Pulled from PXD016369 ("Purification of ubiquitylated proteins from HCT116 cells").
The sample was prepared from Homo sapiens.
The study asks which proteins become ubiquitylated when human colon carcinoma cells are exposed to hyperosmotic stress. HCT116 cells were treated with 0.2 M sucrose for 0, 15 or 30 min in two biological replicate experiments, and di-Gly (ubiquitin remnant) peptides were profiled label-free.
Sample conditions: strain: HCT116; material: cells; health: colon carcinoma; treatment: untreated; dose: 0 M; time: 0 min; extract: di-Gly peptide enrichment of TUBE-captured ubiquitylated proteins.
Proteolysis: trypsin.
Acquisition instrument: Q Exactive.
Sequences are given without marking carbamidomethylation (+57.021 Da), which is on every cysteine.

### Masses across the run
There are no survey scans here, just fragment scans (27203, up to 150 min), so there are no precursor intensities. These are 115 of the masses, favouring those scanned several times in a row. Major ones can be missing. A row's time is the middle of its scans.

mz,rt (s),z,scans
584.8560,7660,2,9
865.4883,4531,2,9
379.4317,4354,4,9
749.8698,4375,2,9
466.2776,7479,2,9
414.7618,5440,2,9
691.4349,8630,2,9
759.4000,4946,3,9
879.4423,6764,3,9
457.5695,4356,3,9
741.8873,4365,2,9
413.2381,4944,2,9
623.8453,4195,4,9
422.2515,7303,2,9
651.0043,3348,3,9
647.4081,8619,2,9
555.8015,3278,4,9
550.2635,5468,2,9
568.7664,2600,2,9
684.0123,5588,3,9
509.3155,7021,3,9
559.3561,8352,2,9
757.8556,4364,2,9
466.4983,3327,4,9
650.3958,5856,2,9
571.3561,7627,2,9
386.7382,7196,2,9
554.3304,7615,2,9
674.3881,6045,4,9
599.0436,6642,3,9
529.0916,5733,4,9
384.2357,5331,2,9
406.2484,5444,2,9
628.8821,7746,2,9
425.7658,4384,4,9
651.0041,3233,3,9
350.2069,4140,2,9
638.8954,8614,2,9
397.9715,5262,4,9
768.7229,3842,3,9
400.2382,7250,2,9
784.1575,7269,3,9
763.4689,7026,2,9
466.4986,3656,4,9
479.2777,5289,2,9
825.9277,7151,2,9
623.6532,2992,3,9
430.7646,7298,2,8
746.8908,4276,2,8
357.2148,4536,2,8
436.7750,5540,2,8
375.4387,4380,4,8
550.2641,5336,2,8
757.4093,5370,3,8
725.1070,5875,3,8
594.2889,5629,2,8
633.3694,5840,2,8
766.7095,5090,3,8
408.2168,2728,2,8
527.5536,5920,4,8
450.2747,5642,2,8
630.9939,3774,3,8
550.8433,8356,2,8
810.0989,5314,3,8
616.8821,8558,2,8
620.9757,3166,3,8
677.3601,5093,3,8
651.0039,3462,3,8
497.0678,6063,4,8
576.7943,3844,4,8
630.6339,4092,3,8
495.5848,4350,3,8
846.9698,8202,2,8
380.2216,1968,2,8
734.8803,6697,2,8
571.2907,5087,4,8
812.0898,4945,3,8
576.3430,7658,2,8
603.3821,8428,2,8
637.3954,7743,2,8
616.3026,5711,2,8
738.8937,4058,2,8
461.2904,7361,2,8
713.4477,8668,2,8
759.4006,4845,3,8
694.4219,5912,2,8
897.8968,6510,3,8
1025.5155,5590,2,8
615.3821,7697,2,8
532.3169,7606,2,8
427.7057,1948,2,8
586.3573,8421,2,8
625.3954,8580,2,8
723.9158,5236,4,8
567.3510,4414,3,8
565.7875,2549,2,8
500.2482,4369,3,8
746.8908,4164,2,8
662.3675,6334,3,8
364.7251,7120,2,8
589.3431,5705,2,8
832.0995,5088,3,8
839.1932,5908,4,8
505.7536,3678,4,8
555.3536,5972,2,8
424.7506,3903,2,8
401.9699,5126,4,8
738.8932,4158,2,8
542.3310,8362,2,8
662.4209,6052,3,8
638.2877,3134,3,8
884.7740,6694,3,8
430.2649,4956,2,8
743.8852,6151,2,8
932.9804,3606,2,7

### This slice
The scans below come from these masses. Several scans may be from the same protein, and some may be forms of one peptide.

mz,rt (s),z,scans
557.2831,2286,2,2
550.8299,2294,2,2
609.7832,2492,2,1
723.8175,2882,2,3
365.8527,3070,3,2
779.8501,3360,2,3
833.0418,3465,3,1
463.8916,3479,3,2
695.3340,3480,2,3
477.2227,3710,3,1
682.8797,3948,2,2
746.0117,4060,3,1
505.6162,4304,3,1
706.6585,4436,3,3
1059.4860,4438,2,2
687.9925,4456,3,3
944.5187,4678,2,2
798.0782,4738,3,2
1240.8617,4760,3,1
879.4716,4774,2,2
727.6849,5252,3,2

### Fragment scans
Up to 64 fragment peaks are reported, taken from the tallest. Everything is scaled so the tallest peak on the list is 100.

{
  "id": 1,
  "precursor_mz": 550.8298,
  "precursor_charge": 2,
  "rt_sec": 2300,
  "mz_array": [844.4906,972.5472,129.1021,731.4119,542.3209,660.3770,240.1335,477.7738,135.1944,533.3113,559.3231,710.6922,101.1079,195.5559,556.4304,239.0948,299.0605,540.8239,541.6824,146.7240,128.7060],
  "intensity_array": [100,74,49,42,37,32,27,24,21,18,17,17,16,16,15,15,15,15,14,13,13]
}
Match: KQLATK[+114.0429]AAR
How sure: confident
Close rivals: none close
Ion assignments: 101.1079 = a1+, 240.1335 = b2-NH3+, 477.7738 = y8-H2O++, 542.3209 = b5+, 559.3231 = y4+, 660.3770 = y5+, 731.4119 = y6+, 844.4906 = y7+, 972.5472 = y8+

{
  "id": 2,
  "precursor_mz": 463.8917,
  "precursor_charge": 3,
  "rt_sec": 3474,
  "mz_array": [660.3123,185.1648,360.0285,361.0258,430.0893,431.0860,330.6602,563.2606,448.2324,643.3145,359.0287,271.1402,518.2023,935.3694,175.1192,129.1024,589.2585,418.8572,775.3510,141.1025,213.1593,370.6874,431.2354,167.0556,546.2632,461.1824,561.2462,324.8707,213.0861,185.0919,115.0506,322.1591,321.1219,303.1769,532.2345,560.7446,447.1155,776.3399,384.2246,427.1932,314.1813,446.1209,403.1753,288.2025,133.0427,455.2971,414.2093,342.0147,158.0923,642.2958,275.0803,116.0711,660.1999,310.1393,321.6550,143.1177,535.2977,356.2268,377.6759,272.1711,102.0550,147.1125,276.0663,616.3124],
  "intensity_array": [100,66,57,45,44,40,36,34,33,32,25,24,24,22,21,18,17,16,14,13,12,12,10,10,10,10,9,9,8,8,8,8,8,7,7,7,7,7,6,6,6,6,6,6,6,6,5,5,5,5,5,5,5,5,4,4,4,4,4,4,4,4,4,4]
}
Match: VIK[+114.0429]CDPDCLR
How sure: confident
Close rivals: none close
Ion assignments: 133.0427 = immonium C(cam), 158.0923 = y1-NH3+, 175.1192 = y1+, 185.1648 = a2+, 213.1593 = b2+, 288.2025 = y2+, 321.6550 = y5-H2O++, 330.6602 = y5++, 414.2093 = b6++, 448.2324 = y3+, 455.2971 = b3+, 518.2023 = int K[+114.0429]CD, 563.2606 = y4+, 589.2585 = y8++, 642.2958 = y5-H2O+, 660.3123 = y5+, 935.3694 = y7+

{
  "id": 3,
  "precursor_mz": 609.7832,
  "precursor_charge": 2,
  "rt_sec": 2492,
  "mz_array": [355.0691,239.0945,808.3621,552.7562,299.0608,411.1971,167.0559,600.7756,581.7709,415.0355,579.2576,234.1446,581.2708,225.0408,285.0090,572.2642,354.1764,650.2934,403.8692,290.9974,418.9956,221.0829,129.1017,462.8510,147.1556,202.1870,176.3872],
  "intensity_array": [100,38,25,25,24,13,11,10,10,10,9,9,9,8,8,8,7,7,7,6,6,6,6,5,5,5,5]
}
Match: [-17.0265]-QGK[+114.0429]GTADETSK
How sure: probable
Close rivals: none close
Ion assignments: 129.1017 = y1-H2O+, 234.1446 = y2+, 411.1971 = b3+, 579.2576 = y5+, 600.7756 = parent-H2O++, 650.2934 = y6+, 808.3621 = y8+

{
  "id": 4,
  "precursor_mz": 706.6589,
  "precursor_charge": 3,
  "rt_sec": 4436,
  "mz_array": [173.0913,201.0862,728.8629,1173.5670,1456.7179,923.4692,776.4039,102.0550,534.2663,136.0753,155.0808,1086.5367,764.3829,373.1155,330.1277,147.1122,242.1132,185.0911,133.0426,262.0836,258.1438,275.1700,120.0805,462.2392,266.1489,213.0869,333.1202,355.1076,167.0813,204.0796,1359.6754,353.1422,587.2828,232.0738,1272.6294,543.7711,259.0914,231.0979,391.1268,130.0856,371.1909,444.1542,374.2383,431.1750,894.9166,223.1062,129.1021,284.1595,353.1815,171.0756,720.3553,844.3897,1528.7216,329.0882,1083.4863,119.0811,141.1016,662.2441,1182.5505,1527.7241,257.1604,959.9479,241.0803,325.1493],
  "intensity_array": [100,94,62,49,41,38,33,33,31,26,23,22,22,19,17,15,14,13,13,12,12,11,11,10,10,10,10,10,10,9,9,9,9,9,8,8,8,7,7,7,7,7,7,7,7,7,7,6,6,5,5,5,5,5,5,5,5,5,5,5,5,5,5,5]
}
Match: AEETCAPSVSYFK[+114.0429]CVQK
How sure: confident
Close rivals: none close
Ion assignments: 102.0550 = immonium E, 120.0805 = immonium F, 129.1021 = y1-H2O+, 130.0856 = y1-NH3+, 133.0426 = immonium C(cam), 136.0753 = immonium Y, 147.1122 = y1+, 167.0813 = int PS-H2O, 173.0913 = a2+, 185.0911 = int PS, 201.0862 = b2+, 204.0796 = int CA-CO, 213.0869 = int ET-H2O, 231.0979 = int ET, 232.0738 = int CA, 241.0803 = int EE-H2O, 257.1604 = y2-H2O+, 258.1438 = y2-NH3+, 259.0914 = int EE, 262.0836 = int TC, 266.1489 = int PSV-H2O, 275.1700 = y2+, 284.1595 = int PSV, 330.1277 = b3+, 333.1202 = int TCA, 371.1909 = int PSVS, 373.1155 = int ETC-H2O, 374.2383 = y3+, 391.1268 = int ETC, 431.1750 = b4+, 462.2392 = y6++, 534.2663 = y4+, 543.7711 = y7++, 587.2828 = y8++, 662.2441 = b6+, 720.3553 = y11-NH3++, 728.8629 = y11++, 764.3829 = y12++, 776.4039 = y5+, 844.3897 = y13++, 894.9166 = y14++, 923.4692 = y6+, 1086.5367 = y7+, 1173.5670 = y8+, 1272.6294 = y9+, 1359.6754 = y10+, 1456.7179 = y11+

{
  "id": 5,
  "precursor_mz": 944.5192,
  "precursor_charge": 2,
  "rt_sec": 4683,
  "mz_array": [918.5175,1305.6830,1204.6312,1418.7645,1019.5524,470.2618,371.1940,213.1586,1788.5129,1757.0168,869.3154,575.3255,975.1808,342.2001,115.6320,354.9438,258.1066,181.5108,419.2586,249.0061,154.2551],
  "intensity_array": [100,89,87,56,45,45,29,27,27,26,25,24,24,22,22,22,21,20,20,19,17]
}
Match: VLEQLTGQTPVFSK[+114.0429]AR
How sure: confident
Close rivals: none close
Ion assignments: 213.1586 = b2+, 258.1066 = int EQ, 342.2001 = b3+, 470.2618 = b4+, 575.3255 = y4+, 918.5175 = y7+, 1019.5524 = y8+, 1204.6312 = y10+, 1305.6830 = y11+, 1418.7645 = y12+

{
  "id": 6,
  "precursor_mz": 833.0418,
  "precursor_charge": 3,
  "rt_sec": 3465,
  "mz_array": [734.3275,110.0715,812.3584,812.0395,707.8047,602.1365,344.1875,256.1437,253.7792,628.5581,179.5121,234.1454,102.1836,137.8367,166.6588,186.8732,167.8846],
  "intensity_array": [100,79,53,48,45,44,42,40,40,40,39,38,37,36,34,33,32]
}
Match: HQGVM[+15.9949]VGM[+15.9949]GQK[+114.0429]DSYVGDEAQSK
How sure: possible
Close rivals: none close
Ion assignments: 110.0715 = immonium H, 234.1454 = y2+, 344.1875 = y3-H2O+, 707.8047 = b12++, 734.3275 = y7+

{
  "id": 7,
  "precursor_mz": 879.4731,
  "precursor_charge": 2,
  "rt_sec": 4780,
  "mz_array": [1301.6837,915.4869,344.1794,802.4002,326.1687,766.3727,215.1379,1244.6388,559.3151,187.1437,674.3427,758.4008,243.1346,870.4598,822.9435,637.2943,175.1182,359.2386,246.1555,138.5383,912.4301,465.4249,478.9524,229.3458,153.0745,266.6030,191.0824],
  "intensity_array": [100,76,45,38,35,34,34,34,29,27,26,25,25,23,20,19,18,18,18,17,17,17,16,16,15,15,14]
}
Match: ELTIGSK[+114.0429]LQDAEIAR
How sure: confident
Close rivals: none close
Ion assignments: 175.1182 = y1+, 215.1379 = a2+, 243.1346 = b2+, 246.1555 = y2+, 326.1687 = b3-H2O+, 344.1794 = b3+, 359.2386 = y3+, 559.3151 = y5+, 674.3427 = y6+, 758.4008 = y13++, 802.4002 = y7+, 870.4598 = parent-H2O++, 915.4869 = y8+, 1244.6388 = y10+, 1301.6837 = y11+

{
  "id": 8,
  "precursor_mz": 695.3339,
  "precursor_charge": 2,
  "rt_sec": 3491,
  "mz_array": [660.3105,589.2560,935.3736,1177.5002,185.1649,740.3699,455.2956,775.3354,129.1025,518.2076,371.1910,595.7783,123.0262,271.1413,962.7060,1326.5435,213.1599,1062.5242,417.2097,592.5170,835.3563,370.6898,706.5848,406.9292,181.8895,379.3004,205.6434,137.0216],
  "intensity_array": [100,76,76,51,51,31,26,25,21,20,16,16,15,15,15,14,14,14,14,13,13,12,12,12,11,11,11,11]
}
The same neutral mass as scan 2, at another charge and at about the same time. The peaks in common include scan 2's b2+, b3+, y5+, y7+ and y8++.
Match: VIK[+114.0429]CDPDCLR
How sure: probable
Close rivals: none close
Ion assignments: 185.1649 = a2+, 213.1599 = b2+, 455.2956 = b3+, 589.2560 = y8++, 660.3105 = y5+, 775.3354 = y6+, 935.3736 = y7+, 1177.5002 = y8+

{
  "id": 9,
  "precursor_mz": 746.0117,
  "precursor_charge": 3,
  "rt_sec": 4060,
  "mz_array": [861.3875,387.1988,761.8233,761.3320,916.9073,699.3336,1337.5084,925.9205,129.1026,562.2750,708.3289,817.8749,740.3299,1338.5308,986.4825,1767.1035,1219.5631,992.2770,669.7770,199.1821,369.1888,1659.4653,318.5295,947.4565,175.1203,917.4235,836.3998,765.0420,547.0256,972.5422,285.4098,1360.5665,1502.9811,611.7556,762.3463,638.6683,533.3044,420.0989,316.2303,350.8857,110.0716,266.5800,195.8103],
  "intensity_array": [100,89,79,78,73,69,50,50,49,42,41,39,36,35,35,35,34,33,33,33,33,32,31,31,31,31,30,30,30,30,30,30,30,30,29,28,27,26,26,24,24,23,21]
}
Match: SGK[+114.0429]QSIAIDDCTFHQCVR
How sure: confident
Close rivals: none close
Ion assignments: 110.0716 = immonium H, 175.1203 = y1+, 369.1888 = b3-H2O+, 387.1988 = b3+, 562.2750 = y4+, 611.7556 = y9++, 699.3336 = y5+, 740.3299 = parent-NH3+++, 761.3320 = y12++, 817.8749 = y13++, 861.3875 = y14++, 916.9073 = y15-NH3++, 947.4565 = y7+

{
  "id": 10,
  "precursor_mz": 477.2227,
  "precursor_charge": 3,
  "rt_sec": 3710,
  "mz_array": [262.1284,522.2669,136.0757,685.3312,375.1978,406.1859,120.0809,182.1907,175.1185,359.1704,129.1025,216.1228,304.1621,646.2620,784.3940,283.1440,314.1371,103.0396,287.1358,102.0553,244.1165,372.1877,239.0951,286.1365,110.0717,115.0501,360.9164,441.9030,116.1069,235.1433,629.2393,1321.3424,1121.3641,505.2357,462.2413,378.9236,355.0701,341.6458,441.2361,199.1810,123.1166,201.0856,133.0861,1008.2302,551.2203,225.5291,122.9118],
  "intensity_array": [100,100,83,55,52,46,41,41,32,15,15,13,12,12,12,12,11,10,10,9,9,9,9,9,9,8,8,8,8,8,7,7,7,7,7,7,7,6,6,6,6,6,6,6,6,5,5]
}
Match: CNK[+114.0429]EVYFAER
How sure: confident
Close rivals: none close
Ion assignments: 102.0553 = immonium E, 120.0809 = immonium F, 136.0757 = immonium Y, 175.1185 = y1+, 201.0856 = int AE, 287.1358 = y2-NH3+, 304.1621 = y2+, 372.1877 = int K[+114.0429]E, 375.1978 = y3+, 505.2357 = y4-NH3+, 522.2669 = y4+, 629.2393 = b4-NH3+, 646.2620 = b4+, 685.3312 = y5+, 784.3940 = y6+

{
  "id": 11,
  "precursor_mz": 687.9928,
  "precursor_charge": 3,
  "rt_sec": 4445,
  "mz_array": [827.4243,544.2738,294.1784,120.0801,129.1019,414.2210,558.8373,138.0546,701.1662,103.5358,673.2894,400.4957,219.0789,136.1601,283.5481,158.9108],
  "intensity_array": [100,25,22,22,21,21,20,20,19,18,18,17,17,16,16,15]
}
Match: AM[+15.9949]LK[+114.0429]AEETCAPSVSYFK
How sure: probable
Close rivals: none close
Ion assignments: 120.0801 = immonium F, 129.1019 = y1-H2O+, 219.0789 = b2+, 294.1784 = y2+, 414.2210 = y7++, 544.2738 = y4+, 827.4243 = y7+

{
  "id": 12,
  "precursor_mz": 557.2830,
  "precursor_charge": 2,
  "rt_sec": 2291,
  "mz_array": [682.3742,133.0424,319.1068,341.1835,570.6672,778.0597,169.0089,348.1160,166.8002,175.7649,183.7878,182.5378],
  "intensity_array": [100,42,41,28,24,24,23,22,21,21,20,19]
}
Match: TGCIGAK[+114.0429]HR
How sure: probable
Close rivals: none close
Ion assignments: 133.0424 = immonium C(cam), 319.1068 = b3+, 682.3742 = y5+

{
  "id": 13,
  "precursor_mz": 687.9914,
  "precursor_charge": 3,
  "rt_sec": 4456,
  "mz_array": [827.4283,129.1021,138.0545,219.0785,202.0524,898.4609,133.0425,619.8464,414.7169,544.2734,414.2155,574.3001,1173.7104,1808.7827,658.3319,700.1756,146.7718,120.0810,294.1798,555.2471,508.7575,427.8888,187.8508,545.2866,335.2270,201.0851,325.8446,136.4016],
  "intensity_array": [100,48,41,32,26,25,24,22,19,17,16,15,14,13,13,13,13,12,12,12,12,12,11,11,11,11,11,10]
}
Same precursor as scan 11 and at about the same time. Recurring here: that scan's b2+, y2+, y4+, y7+ and y7++.
Match: AM[+15.9949]LK[+114.0429]AEETCAPSVSYFK
How sure: probable
Close rivals: none close
Ion assignments: 120.0810 = immonium F, 129.1021 = y1-H2O+, 133.0425 = immonium C(cam), 219.0785 = b2+, 294.1798 = y2+, 414.2155 = y7++, 544.2734 = y4+, 574.3001 = b4+, 827.4283 = y7+, 898.4609 = y8+

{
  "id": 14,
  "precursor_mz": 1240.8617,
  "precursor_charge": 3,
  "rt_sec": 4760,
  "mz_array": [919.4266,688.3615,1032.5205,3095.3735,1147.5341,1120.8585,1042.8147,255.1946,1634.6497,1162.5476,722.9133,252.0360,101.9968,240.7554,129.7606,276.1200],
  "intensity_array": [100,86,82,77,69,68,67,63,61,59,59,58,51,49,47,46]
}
Match: QAQQNM[+15.9949]DPK[+114.0429]AAEEEEEEEEEVDLACTPTDVR
How sure: possible
Close rivals: none close
Ion assignments: 688.3615 = y6+, 919.4266 = y8+, 1032.5205 = y9+, 1147.5341 = y10+

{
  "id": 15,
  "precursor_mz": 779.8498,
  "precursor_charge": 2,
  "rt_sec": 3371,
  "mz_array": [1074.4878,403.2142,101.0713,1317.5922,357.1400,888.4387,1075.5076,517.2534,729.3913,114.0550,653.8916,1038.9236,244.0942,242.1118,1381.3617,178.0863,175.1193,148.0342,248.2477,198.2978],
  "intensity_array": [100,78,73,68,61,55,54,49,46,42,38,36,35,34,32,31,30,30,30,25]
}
Match: [+42.0106]-AQDQGEK[+114.0429]ENPMR
How sure: confident
Close rivals: none close
Ion assignments: 101.0713 = immonium Q, 114.0550 = b1+, 175.1193 = y1+, 242.1118 = b2+, 244.0942 = int QD, 357.1400 = b3+, 403.2142 = y3+, 517.2534 = y4+, 888.4387 = y6+, 1074.4878 = y8+, 1317.5922 = y10+

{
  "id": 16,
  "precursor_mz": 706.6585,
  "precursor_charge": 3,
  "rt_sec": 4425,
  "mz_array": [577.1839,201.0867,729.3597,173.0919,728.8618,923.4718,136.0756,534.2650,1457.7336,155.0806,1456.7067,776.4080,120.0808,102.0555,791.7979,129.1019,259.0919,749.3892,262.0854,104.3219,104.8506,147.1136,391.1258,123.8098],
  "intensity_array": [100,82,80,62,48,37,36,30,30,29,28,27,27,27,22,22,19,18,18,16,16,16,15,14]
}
The same precursor as scan 4 and at about the same time. Recurring here: that scan's b2+, y1+, y4+, y5+, y6+, y11+ and y11++.
Match: AEETCAPSVSYFK[+114.0429]CVQK
How sure: probable
Close rivals: none close
Ion assignments: 102.0555 = immonium E, 120.0808 = immonium F, 129.1019 = y1-H2O+, 136.0756 = immonium Y, 147.1136 = y1+, 173.0919 = a2+, 201.0867 = b2+, 259.0919 = int EE, 262.0854 = int TC, 391.1258 = int ETC, 534.2650 = y4+, 728.8618 = y11++, 729.3597 = y11++ M+1, 776.4080 = y5+, 923.4718 = y6+, 1456.7067 = y11+

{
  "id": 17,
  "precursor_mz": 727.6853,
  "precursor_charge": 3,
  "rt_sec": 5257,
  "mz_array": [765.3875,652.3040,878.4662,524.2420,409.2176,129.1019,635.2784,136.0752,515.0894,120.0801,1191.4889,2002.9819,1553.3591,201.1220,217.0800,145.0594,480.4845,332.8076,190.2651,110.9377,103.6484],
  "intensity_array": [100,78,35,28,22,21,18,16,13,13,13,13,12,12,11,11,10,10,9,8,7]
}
Match: GSSK[+114.0429]QQSEEDLLLQDFSR
How sure: probable
Close rivals: none close
Ion assignments: 120.0801 = immonium F, 145.0594 = b2+, 217.0800 = int SE, 409.2176 = y3+, 524.2420 = y4+, 635.2784 = y5-NH3+, 652.3040 = y5+, 765.3875 = y6+, 878.4662 = y7+

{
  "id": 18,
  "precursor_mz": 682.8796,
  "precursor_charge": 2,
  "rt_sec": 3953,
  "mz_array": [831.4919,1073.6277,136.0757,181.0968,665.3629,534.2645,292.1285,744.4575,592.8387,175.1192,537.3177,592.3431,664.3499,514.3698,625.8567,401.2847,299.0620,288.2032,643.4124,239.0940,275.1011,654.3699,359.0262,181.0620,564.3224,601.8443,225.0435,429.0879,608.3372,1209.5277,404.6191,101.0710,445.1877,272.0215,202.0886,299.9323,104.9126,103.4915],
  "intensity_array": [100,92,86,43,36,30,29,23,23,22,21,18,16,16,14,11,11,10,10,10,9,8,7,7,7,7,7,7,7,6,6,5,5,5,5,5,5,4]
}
Match: YQK[+114.0429]STELLIR
How sure: confident
Close rivals: none close
Ion assignments: 101.0710 = immonium Q, 136.0757 = immonium Y, 175.1192 = y1+, 275.1011 = b2-NH3+, 288.2032 = y2+, 292.1285 = b2+, 401.2847 = y3+, 514.3698 = y4+, 534.2645 = b3+, 537.3177 = y8++, 592.3431 = y9-H2O++, 592.8387 = y9-NH3++, 643.4124 = y5+, 744.4575 = y6+, 831.4919 = y7+, 1073.6277 = y8+

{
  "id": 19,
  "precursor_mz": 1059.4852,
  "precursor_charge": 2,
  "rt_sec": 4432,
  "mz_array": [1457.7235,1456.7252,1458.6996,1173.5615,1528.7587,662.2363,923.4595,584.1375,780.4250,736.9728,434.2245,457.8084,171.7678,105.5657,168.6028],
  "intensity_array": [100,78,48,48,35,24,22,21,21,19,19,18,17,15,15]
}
Same neutral mass as scan 4, in a different charge state and at about the same time. Shared peaks include scan 4's b6+, y6+, y8+ and y11+.
Match: AEETCAPSVSYFK[+114.0429]CVQK
How sure: possible
Close rivals: AEETCAPSVSYFKCVQK[+114.0429] (unlikely)
Localization is not certain.
Ion assignments (top candidate): 662.2363 = b6+, 923.4595 = y6+, 1173.5615 = y8+, 1456.7252 = y11+, 1457.7235 = y11+ M+1

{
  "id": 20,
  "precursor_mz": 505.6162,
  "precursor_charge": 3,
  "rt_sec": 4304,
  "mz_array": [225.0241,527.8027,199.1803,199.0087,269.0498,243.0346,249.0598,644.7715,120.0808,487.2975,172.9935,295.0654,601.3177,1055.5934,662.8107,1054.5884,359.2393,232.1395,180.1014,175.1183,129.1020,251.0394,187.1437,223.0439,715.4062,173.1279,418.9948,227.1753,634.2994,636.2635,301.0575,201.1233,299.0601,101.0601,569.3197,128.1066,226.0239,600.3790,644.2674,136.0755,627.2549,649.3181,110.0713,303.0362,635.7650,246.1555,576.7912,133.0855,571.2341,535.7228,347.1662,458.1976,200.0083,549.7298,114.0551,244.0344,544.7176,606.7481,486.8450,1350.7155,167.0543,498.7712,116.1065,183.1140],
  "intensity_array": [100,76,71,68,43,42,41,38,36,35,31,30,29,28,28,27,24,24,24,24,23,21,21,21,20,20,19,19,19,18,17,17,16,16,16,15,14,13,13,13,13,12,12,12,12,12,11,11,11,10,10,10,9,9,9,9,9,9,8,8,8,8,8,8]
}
Match: VTIM[+15.9949]PK[+114.0429]DIQLAR
How sure: confident
Close rivals: none close
Ion assignments: 173.1279 = a2+, 175.1183 = y1+, 183.1140 = b2-H2O+, 201.1233 = b2+, 246.1555 = y2+, 359.2393 = y3+, 487.2975 = y4+, 527.8027 = y8++, 569.3197 = y9-CH4SO++, 600.3790 = y5+, 601.3177 = y9++, 715.4062 = y6+, 1054.5884 = y8+, 1055.5934 = y8+ M+1

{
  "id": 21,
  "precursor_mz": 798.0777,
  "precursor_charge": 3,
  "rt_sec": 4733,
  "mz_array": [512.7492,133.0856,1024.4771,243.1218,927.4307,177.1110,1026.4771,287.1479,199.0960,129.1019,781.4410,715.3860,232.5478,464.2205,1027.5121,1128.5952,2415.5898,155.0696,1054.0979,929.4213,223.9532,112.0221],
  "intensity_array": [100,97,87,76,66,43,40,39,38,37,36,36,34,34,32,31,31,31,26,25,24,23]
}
Match: IQK[+114.0429]ELAEITLDPPPNCSAGPK
How sure: possible
Close rivals: none close
Ion assignments: 129.1019 = y1-H2O+, 464.2205 = y9++, 512.7492 = y10++, 927.4307 = y9+, 1024.4771 = y10+

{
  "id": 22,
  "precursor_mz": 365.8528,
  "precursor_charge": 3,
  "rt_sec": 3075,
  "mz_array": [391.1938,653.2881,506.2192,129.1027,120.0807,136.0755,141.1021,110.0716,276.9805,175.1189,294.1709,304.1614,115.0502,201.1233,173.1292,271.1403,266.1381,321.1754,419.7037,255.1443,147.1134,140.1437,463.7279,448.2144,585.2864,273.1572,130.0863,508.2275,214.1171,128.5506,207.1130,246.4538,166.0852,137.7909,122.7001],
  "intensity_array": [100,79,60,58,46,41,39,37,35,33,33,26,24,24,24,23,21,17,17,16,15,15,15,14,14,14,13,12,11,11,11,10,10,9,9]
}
Match: LSK[+114.0429]FDSER
How sure: confident
Close rivals: none close
Ion assignments: 120.0807 = immonium F, 173.1292 = a2+, 175.1189 = y1+, 201.1233 = b2+, 304.1614 = y2+, 391.1938 = y3+, 448.2144 = y6++, 506.2192 = y4+, 653.2881 = y5+

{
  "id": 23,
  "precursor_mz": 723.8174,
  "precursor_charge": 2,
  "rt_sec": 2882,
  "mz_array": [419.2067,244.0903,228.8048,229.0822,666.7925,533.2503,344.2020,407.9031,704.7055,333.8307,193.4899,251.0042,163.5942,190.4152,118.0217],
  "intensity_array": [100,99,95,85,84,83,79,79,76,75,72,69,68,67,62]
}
Match: [+42.0106]-ADQGEK[+114.0429]ENPM[+15.9949]R
How sure: probable
Close rivals: none close
Ion assignments: 229.0822 = b2+, 419.2067 = y3+, 533.2503 = y4+

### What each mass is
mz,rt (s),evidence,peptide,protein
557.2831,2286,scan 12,TGCIGAK[+114.0429]HR,RPL11
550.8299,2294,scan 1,KQLATK[+114.0429]AAR,H3-3A (or a close relative)
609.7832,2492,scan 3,[-17.0265]-QGK[+114.0429]GTADETSK,AP2M1
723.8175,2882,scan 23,[+42.0106]-ADQGEK[+114.0429]ENPM[+15.9949]R,a variant or close relative of RPL11
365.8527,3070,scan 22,LSK[+114.0429]FDSER,AP2M1
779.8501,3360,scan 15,[+42.0106]-AQDQGEK[+114.0429]ENPMR,RPL11
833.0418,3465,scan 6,HQGVM[+15.9949]VGM[+15.9949]GQK[+114.0429]DSYVGDEAQSK (uncertain),"ACTG1 (or a close relative), if the peptide is right"
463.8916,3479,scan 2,VIK[+114.0429]CDPDCLR,CCND1
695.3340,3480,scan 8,VIK[+114.0429]CDPDCLR,CCND1
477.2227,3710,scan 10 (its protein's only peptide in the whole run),CNK[+114.0429]EVYFAER,CRIP1 (rests on one peptide)
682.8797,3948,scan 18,YQK[+114.0429]STELLIR,H3-3A (or a close relative)
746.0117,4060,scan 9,SGK[+114.0429]QSIAIDDCTFHQCVR,AP2M1
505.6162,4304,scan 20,VTIM[+15.9949]PK[+114.0429]DIQLAR,H3-3A (or a close relative)
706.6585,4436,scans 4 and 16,AEETCAPSVSYFK[+114.0429]CVQK,CCND1
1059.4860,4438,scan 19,AEETCAPSVSYFK[+114.0429]CVQK (uncertain),"CCND1, if the peptide is right"
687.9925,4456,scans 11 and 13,AM[+15.9949]LK[+114.0429]AEETCAPSVSYFK,CCND1
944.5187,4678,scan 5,VLEQLTGQTPVFSK[+114.0429]AR,RPL11
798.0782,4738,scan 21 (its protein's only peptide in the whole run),IQK[+114.0429]ELAEITLDPPPNCSAGPK (uncertain),"UBE2E2 (or a close relative), if the peptide is right (rests on one peptide)"
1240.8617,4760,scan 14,QAQQNM[+15.9949]DPK[+114.0429]AAEEEEEEEEEVDLACTPTDVR (uncertain),"CCND1, if the peptide is right"
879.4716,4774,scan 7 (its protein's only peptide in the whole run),ELTIGSK[+114.0429]LQDAEIAR,S100A6 (rests on one peptide)
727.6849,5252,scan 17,GSSK[+114.0429]QQSEEDLLLQDFSR,SSR3

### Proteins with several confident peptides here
- Scans 1, 18 and 20: 3 peptides of Histone H3.3 (H3-3A, P84243). These scans cover residues 19-27, 55-64 and 118-129 of its 136 residues. Each could also come from a close relative.
- Scans 2, 4, 8, 11, 13 and 16: 3 peptides of G1/S-specific cyclin-D1 (CCND1, P24385). These scans cover residues 30-50 and 236-245 of its 295 residues. Scans 14 and 19 may belong here too.
- Scans 3, 9 and 22: 3 peptides of AP-2 complex subunit mu (AP2M1, Q96CW1). These scans cover residues 225-261 of its 435 residues.
- Scans 5, 12, 15 and 23: 4 peptides of Large ribosomal subunit protein uL5 (RPL11, P62913) or of its close relatives.